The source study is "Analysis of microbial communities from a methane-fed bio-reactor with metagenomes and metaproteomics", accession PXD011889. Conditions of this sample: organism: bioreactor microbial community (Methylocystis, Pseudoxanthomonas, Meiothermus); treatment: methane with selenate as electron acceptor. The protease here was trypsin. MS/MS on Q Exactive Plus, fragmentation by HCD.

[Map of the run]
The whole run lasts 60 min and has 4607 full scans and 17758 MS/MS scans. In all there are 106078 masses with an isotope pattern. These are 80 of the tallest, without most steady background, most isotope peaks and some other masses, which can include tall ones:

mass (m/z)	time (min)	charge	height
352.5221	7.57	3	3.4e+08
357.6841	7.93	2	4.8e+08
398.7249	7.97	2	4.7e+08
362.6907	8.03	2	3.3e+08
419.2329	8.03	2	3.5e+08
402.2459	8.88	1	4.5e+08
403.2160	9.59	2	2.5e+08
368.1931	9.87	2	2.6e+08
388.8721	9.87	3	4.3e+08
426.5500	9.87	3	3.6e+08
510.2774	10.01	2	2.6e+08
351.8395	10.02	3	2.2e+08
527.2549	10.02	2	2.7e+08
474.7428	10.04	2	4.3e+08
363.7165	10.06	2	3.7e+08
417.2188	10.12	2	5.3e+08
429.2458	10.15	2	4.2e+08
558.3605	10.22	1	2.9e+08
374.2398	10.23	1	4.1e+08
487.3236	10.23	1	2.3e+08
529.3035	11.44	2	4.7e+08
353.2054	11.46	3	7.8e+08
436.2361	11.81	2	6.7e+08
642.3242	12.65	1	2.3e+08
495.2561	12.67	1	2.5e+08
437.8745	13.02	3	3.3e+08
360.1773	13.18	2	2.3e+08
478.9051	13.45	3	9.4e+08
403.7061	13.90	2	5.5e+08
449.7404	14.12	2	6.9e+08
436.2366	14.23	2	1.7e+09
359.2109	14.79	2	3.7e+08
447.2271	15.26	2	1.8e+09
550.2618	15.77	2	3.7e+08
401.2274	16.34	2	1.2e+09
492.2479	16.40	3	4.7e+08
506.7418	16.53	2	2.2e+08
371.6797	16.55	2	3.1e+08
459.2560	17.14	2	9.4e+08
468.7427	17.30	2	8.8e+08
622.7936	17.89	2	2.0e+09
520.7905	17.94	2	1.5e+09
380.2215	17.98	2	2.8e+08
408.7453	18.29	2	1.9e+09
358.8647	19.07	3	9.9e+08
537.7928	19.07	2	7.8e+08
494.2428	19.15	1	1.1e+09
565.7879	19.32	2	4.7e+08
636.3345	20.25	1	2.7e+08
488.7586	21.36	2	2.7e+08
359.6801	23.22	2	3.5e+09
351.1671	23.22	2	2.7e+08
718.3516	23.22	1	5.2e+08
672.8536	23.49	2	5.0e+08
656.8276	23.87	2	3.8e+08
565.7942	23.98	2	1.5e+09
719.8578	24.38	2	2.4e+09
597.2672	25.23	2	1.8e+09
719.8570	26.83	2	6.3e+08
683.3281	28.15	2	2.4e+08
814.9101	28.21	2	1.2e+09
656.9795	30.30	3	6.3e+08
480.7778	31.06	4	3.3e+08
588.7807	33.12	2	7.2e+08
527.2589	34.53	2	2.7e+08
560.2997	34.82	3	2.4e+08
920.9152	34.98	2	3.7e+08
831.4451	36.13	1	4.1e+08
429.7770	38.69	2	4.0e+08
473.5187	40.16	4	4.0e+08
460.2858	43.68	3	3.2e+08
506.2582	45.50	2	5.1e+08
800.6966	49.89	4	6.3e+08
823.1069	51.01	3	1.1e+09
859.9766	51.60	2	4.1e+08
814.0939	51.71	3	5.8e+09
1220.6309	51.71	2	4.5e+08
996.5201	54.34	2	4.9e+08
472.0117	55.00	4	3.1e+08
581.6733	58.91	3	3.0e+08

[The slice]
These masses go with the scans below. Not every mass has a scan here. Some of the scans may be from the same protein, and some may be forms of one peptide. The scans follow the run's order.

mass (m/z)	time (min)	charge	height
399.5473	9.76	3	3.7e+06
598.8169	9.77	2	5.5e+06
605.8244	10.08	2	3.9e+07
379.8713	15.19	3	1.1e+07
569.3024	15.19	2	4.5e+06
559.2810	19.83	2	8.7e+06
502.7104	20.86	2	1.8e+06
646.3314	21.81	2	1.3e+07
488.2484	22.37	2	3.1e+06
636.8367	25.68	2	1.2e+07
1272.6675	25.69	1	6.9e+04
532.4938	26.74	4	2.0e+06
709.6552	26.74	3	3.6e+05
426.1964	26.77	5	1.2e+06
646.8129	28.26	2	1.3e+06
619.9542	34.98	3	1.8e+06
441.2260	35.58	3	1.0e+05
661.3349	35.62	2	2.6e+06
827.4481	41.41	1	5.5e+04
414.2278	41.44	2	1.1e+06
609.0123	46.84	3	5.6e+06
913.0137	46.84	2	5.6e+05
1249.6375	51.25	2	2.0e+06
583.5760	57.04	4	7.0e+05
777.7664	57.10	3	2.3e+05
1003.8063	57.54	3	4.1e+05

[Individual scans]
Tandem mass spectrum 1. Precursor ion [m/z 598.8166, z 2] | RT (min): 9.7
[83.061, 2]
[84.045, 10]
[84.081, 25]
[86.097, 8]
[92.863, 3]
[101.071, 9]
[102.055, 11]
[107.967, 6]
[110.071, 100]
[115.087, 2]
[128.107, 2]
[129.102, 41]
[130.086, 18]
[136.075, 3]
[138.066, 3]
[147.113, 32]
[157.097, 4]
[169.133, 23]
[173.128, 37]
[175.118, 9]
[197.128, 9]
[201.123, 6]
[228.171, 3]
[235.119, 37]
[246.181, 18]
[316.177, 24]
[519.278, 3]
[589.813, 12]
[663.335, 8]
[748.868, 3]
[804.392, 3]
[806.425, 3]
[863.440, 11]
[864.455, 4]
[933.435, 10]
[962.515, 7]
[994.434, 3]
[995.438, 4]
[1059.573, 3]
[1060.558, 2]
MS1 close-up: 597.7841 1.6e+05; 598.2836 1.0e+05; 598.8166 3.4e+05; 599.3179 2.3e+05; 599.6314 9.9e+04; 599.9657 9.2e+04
Putative IDs: {"HPVGSTVSGEVK": 0.99}
Fragment annotation: 84.045: imm E-H2O; 84.081: imm K-NH3; 102.055: imm E; 110.071: imm H; 129.102: y1-H2O; 130.086: y1-NH3; 147.113: y1; 157.097: internal VG; 169.133: internal PV-CO; 173.128: internal TV-CO; 197.128: internal PV; 201.123: internal TV; 228.171: y2-H2O; 235.119: b2; 246.181: y2; 316.177: b3-H2O; 519.278: y5; 589.813: precursor-H2O²⁺; 806.425: y8; 863.440: y9; 933.435: b10-H2O; 962.515: y10; 1059.573: y11

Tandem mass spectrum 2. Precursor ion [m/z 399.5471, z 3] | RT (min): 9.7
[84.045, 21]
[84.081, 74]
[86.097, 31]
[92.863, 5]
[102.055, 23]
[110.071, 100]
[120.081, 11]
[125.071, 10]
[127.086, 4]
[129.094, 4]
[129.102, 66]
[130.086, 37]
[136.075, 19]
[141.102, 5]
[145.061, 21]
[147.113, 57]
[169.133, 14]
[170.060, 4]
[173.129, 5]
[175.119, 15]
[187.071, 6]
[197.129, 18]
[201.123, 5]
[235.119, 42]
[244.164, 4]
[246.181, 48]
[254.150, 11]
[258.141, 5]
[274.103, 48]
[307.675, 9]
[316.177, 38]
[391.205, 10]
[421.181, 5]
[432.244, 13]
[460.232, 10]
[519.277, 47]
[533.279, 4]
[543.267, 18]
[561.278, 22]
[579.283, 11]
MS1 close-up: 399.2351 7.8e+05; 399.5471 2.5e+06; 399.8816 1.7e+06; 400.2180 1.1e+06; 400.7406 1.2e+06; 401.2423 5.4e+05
The same neutral mass as scan 1, at another charge and at about the same time. The peaks in common include that scan's b2, y1, y2 and y5.
Putative IDs: {"HPVGSTVSGEVK": 0.99}
Fragment annotation: 84.045: imm E-H2O; 84.081: imm K-NH3; 102.055: imm E; 110.071: imm H; 129.102: y1-H2O; 130.086: y1-NH3; 145.061: internal GS; 147.113: y1; 169.133: internal PV-CO; 173.129: internal TV-CO; 187.071: internal GE; 197.129: internal PV; 201.123: internal TV; 235.119: b2; 246.181: y2; 254.150: internal PVG; 274.103: internal SGE; 316.177: b3-H2O; 391.205: b4; 432.244: y4; 460.232: b5-H2O; 519.277: y5; 561.278: b6-H2O; 579.283: b6

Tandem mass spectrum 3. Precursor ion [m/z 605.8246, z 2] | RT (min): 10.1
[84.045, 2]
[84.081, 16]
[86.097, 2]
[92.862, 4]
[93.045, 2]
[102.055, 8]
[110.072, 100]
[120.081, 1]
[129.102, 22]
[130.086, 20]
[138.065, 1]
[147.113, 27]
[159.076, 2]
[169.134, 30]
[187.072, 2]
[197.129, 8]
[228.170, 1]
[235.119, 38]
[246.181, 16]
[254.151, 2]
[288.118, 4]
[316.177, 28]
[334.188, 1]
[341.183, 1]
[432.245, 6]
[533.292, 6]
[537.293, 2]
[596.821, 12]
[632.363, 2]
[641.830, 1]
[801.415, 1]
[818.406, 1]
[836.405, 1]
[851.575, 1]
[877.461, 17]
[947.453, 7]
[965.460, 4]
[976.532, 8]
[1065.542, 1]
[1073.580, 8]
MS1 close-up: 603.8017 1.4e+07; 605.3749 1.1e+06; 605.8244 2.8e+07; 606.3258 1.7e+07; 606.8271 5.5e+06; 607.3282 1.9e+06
Putative IDs: {"HPVGSTVSGE[+14.0157]VK": 0.40}
Fragment annotation: 84.081: imm K-NH3; 110.072: imm H; 129.102: y1-H2O; 130.086: y1-NH3; 147.113: y1; 169.134: internal PV-CO; 197.129: internal PV; 228.170: y2-H2O; 235.119: b2; 246.181: y2; 254.151: internal PVG; 288.118: internal SGE[+14.0157]; 316.177: b3-H2O; 334.188: b3; 341.183: internal PVGS; 533.292: y5; 537.293: y11²⁺; 596.821: precursor-H2O²⁺; 632.363: y6; 877.461: y9; 947.453: b10-H2O; 965.460: b10; 976.532: y10; 1073.580: y11

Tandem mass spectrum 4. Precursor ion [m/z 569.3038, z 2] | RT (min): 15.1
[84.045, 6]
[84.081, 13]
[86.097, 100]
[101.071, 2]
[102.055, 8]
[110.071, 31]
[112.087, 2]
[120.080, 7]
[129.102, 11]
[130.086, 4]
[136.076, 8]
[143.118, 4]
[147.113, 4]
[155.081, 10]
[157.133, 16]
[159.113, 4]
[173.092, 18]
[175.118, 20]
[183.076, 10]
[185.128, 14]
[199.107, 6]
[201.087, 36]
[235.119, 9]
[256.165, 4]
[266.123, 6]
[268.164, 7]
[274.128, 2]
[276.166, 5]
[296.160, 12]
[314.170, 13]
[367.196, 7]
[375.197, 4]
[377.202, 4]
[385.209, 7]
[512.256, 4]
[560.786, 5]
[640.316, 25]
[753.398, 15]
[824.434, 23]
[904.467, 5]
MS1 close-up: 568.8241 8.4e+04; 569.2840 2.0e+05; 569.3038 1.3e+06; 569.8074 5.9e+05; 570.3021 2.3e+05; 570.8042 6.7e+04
Putative IDs: {"EAIAIAGHAER": 0.98}
Fragment annotation: 84.045: imm E-H2O; 86.097: imm L/I; 102.055: a1; 110.071: imm H; 112.087: imm R-NH3; 157.133: internal AI-CO; 173.092: a2; 175.118: y1; 183.076: b2-H2O; 185.128: internal AI; 201.087: b2; 256.165: internal AIA; 266.123: internal AGH; 296.160: b3-H2O; 314.170: b3; 367.196: b4-H2O; 375.197: y3; 377.202: y7²⁺; 385.209: b4; 512.256: y4; 560.786: precursor-NH3²⁺; 640.316: y6; 753.398: y7; 824.434: y8

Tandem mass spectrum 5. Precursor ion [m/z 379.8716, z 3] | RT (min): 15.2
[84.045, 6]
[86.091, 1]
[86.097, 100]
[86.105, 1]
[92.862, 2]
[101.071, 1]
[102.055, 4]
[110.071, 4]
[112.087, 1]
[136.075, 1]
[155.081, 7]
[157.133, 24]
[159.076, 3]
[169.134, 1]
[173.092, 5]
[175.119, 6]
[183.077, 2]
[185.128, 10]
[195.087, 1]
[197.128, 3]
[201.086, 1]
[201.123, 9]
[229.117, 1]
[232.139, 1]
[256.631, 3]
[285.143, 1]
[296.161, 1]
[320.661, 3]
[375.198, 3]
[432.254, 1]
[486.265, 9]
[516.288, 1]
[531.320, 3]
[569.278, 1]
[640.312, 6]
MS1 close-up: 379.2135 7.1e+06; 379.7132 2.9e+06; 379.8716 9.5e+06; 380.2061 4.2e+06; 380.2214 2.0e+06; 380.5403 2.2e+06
Same neutral mass as scan 4, in a different charge state and at about the same time. Recurring here: that scan's b2, y1, y3 and y6.
Putative IDs: {"EAIAIAGHAER": 0.98}
Fragment annotation: 84.045: imm E-H2O; 86.097: imm L/I; 102.055: a1; 110.071: imm H; 112.087: imm R-NH3; 157.133: internal AI-CO; 173.092: a2; 175.119: y1; 183.077: b2-H2O; 185.128: internal AI; 195.087: internal GH; 201.086: b2; 256.631: y4²⁺; 285.143: y5²⁺; 296.161: b3-H2O; 320.661: y6²⁺; 375.198: y3; 569.278: y5; 640.312: y6

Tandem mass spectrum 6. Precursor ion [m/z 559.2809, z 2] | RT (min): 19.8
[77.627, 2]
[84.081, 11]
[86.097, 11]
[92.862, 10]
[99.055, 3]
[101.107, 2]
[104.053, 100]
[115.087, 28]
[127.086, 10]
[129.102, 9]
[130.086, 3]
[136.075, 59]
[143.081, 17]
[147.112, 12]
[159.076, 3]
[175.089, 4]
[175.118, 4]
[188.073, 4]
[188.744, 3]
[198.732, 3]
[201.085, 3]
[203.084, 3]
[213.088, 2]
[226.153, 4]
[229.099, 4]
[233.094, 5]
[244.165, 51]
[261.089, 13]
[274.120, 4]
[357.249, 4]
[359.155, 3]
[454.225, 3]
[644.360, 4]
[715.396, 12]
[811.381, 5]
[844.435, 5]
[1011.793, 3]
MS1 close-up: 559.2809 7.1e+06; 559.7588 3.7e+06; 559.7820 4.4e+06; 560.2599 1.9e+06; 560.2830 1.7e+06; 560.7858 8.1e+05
Putative IDs: {"AAMEAGTEIPK": 0.99}
Fragment annotation: 84.081: imm K-NH3; 86.097: imm L/I; 101.107: imm K; 104.053: imm M; 115.087: a2; 129.102: y1-H2O; 130.086: y1-NH3; 143.081: b2; 147.112: y1; 159.076: internal GT; 175.089: internal AM-CO; 201.085: internal EA; 203.084: internal AM; 226.153: y2-H2O; 233.094: internal ME-CO; 244.165: y2; 261.089: internal ME; 274.120: b3; 357.249: y3; 359.155: internal EAGT; 644.360: y6; 715.396: y7; 844.435: y8

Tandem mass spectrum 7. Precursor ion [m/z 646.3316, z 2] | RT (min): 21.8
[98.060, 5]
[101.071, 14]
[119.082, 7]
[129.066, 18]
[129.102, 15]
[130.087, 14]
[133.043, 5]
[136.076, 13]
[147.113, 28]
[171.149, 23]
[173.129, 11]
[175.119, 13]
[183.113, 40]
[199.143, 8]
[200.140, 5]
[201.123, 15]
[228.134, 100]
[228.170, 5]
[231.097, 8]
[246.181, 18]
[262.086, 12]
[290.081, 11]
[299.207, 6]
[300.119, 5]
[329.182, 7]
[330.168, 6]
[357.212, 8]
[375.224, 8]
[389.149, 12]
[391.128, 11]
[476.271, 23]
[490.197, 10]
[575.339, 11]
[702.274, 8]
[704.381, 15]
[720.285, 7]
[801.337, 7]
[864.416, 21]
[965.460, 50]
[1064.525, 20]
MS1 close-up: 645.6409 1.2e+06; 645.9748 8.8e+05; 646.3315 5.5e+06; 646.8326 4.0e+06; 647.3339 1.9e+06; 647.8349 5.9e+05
Putative IDs: {"GAVVTC[+57.0215]EVTEVK": 0.99}
Fragment annotation: 101.071: a2; 129.066: b2; 129.102: y1-H2O; 130.087: y1-NH3; 133.043: imm C(cam); 147.113: y1; 171.149: internal VV-CO; 173.129: internal VT-CO; 183.113: internal VT-H2O; 199.143: internal VV; 200.140: a3; 201.123: internal VT; 228.134: b3; 228.170: y2-H2O; 231.097: internal TE; 246.181: y2; 262.086: internal TC[+57.0215]; 290.081: internal C[+57.0215]E; 330.168: internal EVT; 357.212: y3-H2O; 375.224: y3; 389.149: internal C[+57.0215]EV; 391.128: internal TC[+57.0215]E; 476.271: y4; 490.197: internal VTC[+57.0215]E; 575.339: y5; 704.381: y6; 864.416: y7; 965.460: y8; 1064.525: y9

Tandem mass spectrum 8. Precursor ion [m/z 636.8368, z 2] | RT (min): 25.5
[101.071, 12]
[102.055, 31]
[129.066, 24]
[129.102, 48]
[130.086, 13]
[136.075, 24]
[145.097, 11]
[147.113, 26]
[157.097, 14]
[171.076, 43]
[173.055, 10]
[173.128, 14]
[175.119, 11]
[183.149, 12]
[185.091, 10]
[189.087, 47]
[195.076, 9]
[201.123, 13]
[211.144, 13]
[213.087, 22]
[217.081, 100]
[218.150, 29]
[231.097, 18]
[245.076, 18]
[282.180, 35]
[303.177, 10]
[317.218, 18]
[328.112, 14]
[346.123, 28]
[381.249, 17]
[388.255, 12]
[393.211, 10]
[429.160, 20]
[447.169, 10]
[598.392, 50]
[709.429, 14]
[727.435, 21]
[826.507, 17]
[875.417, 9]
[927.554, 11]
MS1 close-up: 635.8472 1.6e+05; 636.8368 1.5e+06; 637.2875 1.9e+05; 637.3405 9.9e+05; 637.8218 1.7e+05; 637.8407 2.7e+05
Putative IDs: {"TDETVEPLAVAK": 0.99}
Fragment annotation: 102.055: imm E; 129.102: y1-H2O; 130.086: y1-NH3; 147.113: y1; 183.149: internal PL-CO; 189.087: a2; 201.123: y2-NH3; 211.144: internal PL; 213.087: internal ET-H2O; 217.081: b2; 218.150: y2; 231.097: internal ET; 245.076: internal DE; 282.180: internal PLA; 317.218: y3; 328.112: b3-H2O; 346.123: b3; 381.249: internal PLAV; 388.255: y4; 429.160: b4-H2O; 447.169: b4; 598.392: y6; 709.429: y7-H2O; 727.435: y7; 826.507: y8; 927.554: y9

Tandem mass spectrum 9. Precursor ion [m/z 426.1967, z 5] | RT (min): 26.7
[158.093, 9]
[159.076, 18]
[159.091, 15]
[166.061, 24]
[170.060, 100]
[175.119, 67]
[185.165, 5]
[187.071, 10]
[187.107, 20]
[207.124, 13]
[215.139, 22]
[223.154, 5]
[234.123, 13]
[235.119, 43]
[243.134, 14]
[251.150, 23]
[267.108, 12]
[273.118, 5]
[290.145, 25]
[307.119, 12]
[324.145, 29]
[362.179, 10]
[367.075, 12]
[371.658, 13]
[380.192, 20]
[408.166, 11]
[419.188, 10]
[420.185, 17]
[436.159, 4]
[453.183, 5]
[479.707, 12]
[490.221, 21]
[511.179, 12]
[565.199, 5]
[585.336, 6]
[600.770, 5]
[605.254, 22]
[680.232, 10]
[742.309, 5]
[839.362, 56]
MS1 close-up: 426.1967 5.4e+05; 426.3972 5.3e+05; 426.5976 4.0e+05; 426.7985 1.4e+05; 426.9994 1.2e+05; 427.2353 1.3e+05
Putative IDs: {"WHEEDVLEIHPHDAEDR": 0.99}
Fragment annotation: 158.093: y1-NH3; 159.076: internal DA-CO; 159.091: imm W; 175.119: y1; 187.071: internal DA; 207.124: internal HP-CO; 215.139: internal LE-CO; 223.154: internal IH-CO; 235.119: internal HP; 243.134: internal LE; 251.150: internal IH; 267.108: internal HE; 273.118: y2-NH3; 290.145: y2; 324.145: b2; 362.179: internal EIH-H2O; 371.658: y6²⁺; 380.192: internal EIH; 419.188: y3; 420.185: y7²⁺; 453.183: b3; 479.707: y8-H2O²⁺; 490.221: y4; 511.179: internal HEED; 600.770: y10-H2O²⁺; 605.254: y5; 742.309: y6; 839.362: y7

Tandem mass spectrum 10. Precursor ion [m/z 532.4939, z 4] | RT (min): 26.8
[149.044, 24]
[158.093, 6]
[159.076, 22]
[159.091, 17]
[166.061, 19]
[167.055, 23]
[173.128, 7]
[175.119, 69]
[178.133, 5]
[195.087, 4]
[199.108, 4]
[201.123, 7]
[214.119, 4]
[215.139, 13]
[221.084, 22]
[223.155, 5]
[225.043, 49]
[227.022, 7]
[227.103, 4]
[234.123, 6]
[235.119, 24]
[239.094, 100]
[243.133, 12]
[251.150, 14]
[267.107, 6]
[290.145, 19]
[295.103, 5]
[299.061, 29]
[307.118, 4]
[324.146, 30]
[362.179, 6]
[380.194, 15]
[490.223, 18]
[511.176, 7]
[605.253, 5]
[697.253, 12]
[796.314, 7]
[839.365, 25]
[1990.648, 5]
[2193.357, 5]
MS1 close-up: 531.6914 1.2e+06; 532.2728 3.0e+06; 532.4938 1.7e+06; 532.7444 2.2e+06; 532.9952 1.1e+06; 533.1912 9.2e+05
The same neutral mass as scan 9, in a different charge state and at about the same time. Shared peaks include scan 9's b2, y1, y2, y4, y5 and y7.
Putative IDs: {"WHEEDVLEIHPHDAEDR": 0.99}
Fragment annotation: 158.093: y1-NH3; 159.091: imm W; 175.119: y1; 290.145: y2; 324.146: b2; 362.179: internal EIH-H2O; 380.194: internal EIH; 490.223: y4; 511.176: internal HEED; 605.253: y5; 697.253: b5; 796.314: b6; 839.365: y7

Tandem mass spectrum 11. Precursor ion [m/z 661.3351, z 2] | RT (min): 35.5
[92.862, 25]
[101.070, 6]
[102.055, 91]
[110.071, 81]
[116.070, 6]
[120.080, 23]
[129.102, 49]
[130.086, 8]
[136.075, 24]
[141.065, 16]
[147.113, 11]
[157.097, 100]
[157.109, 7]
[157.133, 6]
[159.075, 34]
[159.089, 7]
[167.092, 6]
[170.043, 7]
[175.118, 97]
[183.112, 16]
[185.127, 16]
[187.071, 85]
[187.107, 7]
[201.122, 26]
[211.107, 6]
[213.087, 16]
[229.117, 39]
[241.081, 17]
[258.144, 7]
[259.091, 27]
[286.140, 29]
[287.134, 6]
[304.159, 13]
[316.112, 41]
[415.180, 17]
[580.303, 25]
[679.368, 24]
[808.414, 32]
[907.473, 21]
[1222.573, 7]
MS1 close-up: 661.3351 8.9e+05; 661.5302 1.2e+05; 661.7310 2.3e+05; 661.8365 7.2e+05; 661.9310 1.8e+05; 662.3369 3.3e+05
Putative IDs: {"VGEEVEVYLER": 0.99}
Fragment annotation: 102.055: imm E; 129.102: a2; 136.075: imm Y; 157.097: b2; 159.075: internal GE-CO; 175.118: y1; 187.071: internal GE; 201.122: internal EV-CO; 211.107: internal EV-H2O; 229.117: internal EV; 241.081: internal EE-H2O; 258.144: a3; 259.091: internal EE; 286.140: b3; 287.134: y2-NH3; 304.159: y2; 316.112: internal GEE; 415.180: b4; 580.303: y4; 679.368: y5; 808.414: y6; 907.473: y7; 1222.573: y10

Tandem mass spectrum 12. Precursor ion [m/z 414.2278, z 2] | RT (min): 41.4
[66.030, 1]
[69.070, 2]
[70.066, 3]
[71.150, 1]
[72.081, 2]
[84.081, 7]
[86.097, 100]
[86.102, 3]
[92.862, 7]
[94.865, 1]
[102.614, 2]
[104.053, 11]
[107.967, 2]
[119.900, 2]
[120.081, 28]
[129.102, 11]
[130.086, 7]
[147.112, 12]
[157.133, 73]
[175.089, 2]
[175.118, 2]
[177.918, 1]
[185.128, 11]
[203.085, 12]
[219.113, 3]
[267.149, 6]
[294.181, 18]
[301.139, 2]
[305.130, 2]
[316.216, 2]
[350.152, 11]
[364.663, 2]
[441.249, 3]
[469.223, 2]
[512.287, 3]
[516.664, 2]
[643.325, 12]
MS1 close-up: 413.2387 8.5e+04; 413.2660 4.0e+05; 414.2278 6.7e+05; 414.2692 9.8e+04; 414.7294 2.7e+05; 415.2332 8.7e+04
Putative IDs: {"AIMAFFK": 0.98}
Fragment annotation: 84.081: imm K-NH3; 86.097: imm L/I; 104.053: imm M; 120.081: imm F; 129.102: y1-H2O; 130.086: y1-NH3; 147.112: y1; 157.133: a2; 175.089: internal MA-CO; 185.128: b2; 203.085: internal MA; 219.113: internal AF; 294.181: y2; 350.152: internal MAF; 441.249: y3; 512.287: y4; 643.325: y5

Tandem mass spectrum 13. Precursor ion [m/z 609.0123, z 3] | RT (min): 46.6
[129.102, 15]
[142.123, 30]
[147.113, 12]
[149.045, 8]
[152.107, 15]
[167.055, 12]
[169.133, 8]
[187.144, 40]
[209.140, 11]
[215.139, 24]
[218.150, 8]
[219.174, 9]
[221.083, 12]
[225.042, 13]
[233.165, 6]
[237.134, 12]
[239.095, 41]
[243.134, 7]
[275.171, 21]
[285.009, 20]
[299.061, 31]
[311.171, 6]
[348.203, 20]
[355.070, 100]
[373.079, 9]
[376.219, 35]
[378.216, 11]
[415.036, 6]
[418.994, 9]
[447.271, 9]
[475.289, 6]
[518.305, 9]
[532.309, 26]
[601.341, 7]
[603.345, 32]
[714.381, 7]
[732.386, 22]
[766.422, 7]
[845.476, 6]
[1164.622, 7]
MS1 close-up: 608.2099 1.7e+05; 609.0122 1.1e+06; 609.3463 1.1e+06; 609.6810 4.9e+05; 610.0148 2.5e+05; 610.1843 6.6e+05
Putative IDs: {"LTPLHVATFIEAGVTGAK": 0.99}
Fragment annotation: 129.102: y1-H2O; 147.113: y1; 187.144: a2; 215.139: b2; 218.150: y2; 275.171: y3; 348.203: internal PLH; 376.219: y4; 447.271: internal PLHV; 475.289: y5; 518.305: internal PLHVA; 532.309: y6; 603.345: y7; 714.381: y8-H2O; 732.386: y8; 845.476: y9; 1164.622: y12

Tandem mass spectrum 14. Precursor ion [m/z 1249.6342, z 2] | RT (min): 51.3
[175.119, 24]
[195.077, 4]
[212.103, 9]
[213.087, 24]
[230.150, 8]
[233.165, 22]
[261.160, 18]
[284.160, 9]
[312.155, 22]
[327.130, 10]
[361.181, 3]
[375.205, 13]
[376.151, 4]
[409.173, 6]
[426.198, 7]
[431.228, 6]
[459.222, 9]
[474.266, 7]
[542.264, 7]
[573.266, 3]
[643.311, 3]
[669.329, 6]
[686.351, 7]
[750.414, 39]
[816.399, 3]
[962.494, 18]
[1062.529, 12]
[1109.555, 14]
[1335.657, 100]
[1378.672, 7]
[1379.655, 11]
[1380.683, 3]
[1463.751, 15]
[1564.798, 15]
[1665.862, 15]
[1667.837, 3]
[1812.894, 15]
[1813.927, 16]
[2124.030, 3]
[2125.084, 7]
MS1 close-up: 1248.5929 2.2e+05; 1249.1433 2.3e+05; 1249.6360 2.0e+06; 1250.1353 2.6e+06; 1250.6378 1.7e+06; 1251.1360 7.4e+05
Putative IDs: not identified

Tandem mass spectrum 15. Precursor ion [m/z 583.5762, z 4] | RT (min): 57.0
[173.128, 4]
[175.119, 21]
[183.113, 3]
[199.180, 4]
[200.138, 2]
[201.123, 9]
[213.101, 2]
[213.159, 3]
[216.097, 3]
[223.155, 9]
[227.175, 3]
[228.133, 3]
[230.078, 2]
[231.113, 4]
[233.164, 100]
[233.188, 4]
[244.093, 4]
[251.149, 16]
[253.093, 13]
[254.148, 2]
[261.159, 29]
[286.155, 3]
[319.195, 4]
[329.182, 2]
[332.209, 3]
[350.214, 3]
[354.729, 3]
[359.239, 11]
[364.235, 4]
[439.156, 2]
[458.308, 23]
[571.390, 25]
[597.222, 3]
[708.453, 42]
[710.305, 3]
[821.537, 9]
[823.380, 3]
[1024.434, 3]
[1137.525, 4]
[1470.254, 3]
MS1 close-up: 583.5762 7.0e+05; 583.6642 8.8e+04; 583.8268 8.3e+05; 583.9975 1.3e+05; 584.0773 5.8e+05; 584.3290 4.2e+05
Putative IDs: {"IFISAGEHDLAENIIHLVLAR": 0.90}
Fragment annotation: 173.128: internal IS-CO; 175.119: y1; 183.113: internal IS-H2O; 199.180: internal II-CO; 200.138: internal NI-CO; 201.123: internal IS; 213.159: internal LV; 216.097: internal SAG; 223.155: internal IH-CO; 227.175: internal II; 228.133: internal NI; 233.164: a2; 244.093: internal EN; 251.149: internal IH; 253.093: internal HD; 261.159: b2; 329.182: internal ISAG; 354.729: y6²⁺; 359.239: y3; 364.235: internal IIH; 439.156: internal GEHD; 458.308: y4; 571.390: y5; 708.453: y6; 821.537: y7

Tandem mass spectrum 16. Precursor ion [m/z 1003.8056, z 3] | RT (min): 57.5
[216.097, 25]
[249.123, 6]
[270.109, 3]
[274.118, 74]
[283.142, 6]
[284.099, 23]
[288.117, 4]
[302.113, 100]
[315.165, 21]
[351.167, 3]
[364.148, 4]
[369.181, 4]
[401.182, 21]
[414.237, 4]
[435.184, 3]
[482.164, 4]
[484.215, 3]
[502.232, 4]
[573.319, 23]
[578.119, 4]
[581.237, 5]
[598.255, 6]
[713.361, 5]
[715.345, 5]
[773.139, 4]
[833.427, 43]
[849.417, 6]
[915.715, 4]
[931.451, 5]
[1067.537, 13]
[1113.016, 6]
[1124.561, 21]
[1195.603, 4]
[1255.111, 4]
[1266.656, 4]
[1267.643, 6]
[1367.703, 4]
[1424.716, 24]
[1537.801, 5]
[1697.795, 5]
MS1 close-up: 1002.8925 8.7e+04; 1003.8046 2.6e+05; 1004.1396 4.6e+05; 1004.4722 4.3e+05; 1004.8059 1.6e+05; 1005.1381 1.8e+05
Putative IDs: {"DWVTNVADTFYC[+57.0215]IGTAAGPHPYPAMVR": 0.99}
Fragment annotation: 216.097: internal TN; 249.123: internal TF; 270.109: internal ADT-H2O; 274.118: a2; 284.099: b2-H2O; 288.117: internal ADT; 302.113: b2; 315.165: internal VTN; 364.148: internal DTF; 401.182: b3; 414.237: internal VTNV; 435.184: internal ADTF; 484.215: b4-H2O; 502.232: b4; 573.319: y5; 598.255: b5-H2O; 715.345: b6; 833.427: y7; 849.417: y16²⁺; 1067.537: y9; 1124.561: y10; 1195.603: y11; 1266.656: y12; 1367.703: y13; 1424.716: y14; 1537.801: y15; 1697.795: y16

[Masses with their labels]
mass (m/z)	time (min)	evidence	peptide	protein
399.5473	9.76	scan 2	HPVGSTVSGEVK	30S ribosomal protein S1 (A0A3G8M774)
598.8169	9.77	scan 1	HPVGSTVSGEVK	30S ribosomal protein S1 (A0A3G8M774)
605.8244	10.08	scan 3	HPVGSTVSGE[+14.0157]VK (only a guess)	30S ribosomal protein S1 (A0A3G8M774), if the peptide is right
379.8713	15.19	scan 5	EAIAIAGHAER	dapA
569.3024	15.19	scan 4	EAIAIAGHAER	dapA
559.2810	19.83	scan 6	AAMEAGTEIPK	fdsA
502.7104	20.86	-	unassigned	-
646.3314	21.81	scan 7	GAVVTC[+57.0215]EVTEVK	a variant or close relative of 30S ribosomal protein S1 (A0A3G8M774)
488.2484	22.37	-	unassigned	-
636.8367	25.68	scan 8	TDETVEPLAVAK	Electron transfer flavoprotein subunit beta (A0ABX6EHG5)
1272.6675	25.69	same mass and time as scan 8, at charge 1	TDETVEPLAVAK	Electron transfer flavoprotein subunit beta (A0ABX6EHG5)
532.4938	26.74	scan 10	WHEEDVLEIHPHDAEDR	a variant or close relative of fdsA
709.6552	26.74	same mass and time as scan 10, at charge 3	WHEEDVLEIHPHDAEDR	a variant or close relative of fdsA
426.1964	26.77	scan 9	WHEEDVLEIHPHDAEDR	a variant or close relative of fdsA
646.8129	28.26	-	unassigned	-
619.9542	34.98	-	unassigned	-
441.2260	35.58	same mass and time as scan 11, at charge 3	VGEEVEVYLER	30S ribosomal protein S1 (A0A3G8M774)
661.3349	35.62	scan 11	VGEEVEVYLER	30S ribosomal protein S1 (A0A3G8M774)
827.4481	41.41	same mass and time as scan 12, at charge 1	AIMAFFK	3-methylmercaptopropionyl-CoA dehydrogenase (A0A9W6LTH2)
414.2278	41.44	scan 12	AIMAFFK	3-methylmercaptopropionyl-CoA dehydrogenase (A0A9W6LTH2)
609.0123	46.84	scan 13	LTPLHVATFIEAGVTGAK	dapA
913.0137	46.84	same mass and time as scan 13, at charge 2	LTPLHVATFIEAGVTGAK	dapA
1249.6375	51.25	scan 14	unassigned	-
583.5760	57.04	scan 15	IFISAGEHDLAENIIHLVLAR	3-methylmercaptopropionyl-CoA dehydrogenase (A0A9W6LTH2)
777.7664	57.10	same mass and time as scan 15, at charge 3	IFISAGEHDLAENIIHLVLAR	3-methylmercaptopropionyl-CoA dehydrogenase (A0A9W6LTH2)
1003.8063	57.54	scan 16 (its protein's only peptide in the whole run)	DWVTNVADTFYC[+57.0215]IGTAAGPHPYPAMVR	trpB (rests on one peptide)

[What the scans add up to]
- Scans 1, 2, 7 and 11: 3 peptides of 30S ribosomal protein S1 (EHO51_09570, A0A3G8M774, Methylocystis rosea) or of its close relatives. Scan 3 may belong here too.
- Scans 4, 5 and 13: 2 peptides of 4-hydroxy-tetrahydrodipicolinate synthase (dapA, A0A3G8M6E5, Methylocystis rosea). These scans cover residues 88-98 and 240-257 of its 297 residues.
- Scans 6, 9 and 10: 2 peptides of Formate dehydrogenase subunit alpha (fdsA, A0A9W6LR54, Methylocystis echinoides) or of its close relatives.
- Scans 12 and 15: 2 peptides of 3-methylmercaptopropionyl-CoA dehydrogenase (acd_2, A0A9W6LTH2, Methylocystis echinoides). These scans cover residues 196-216 and 463-469 of its 597 residues.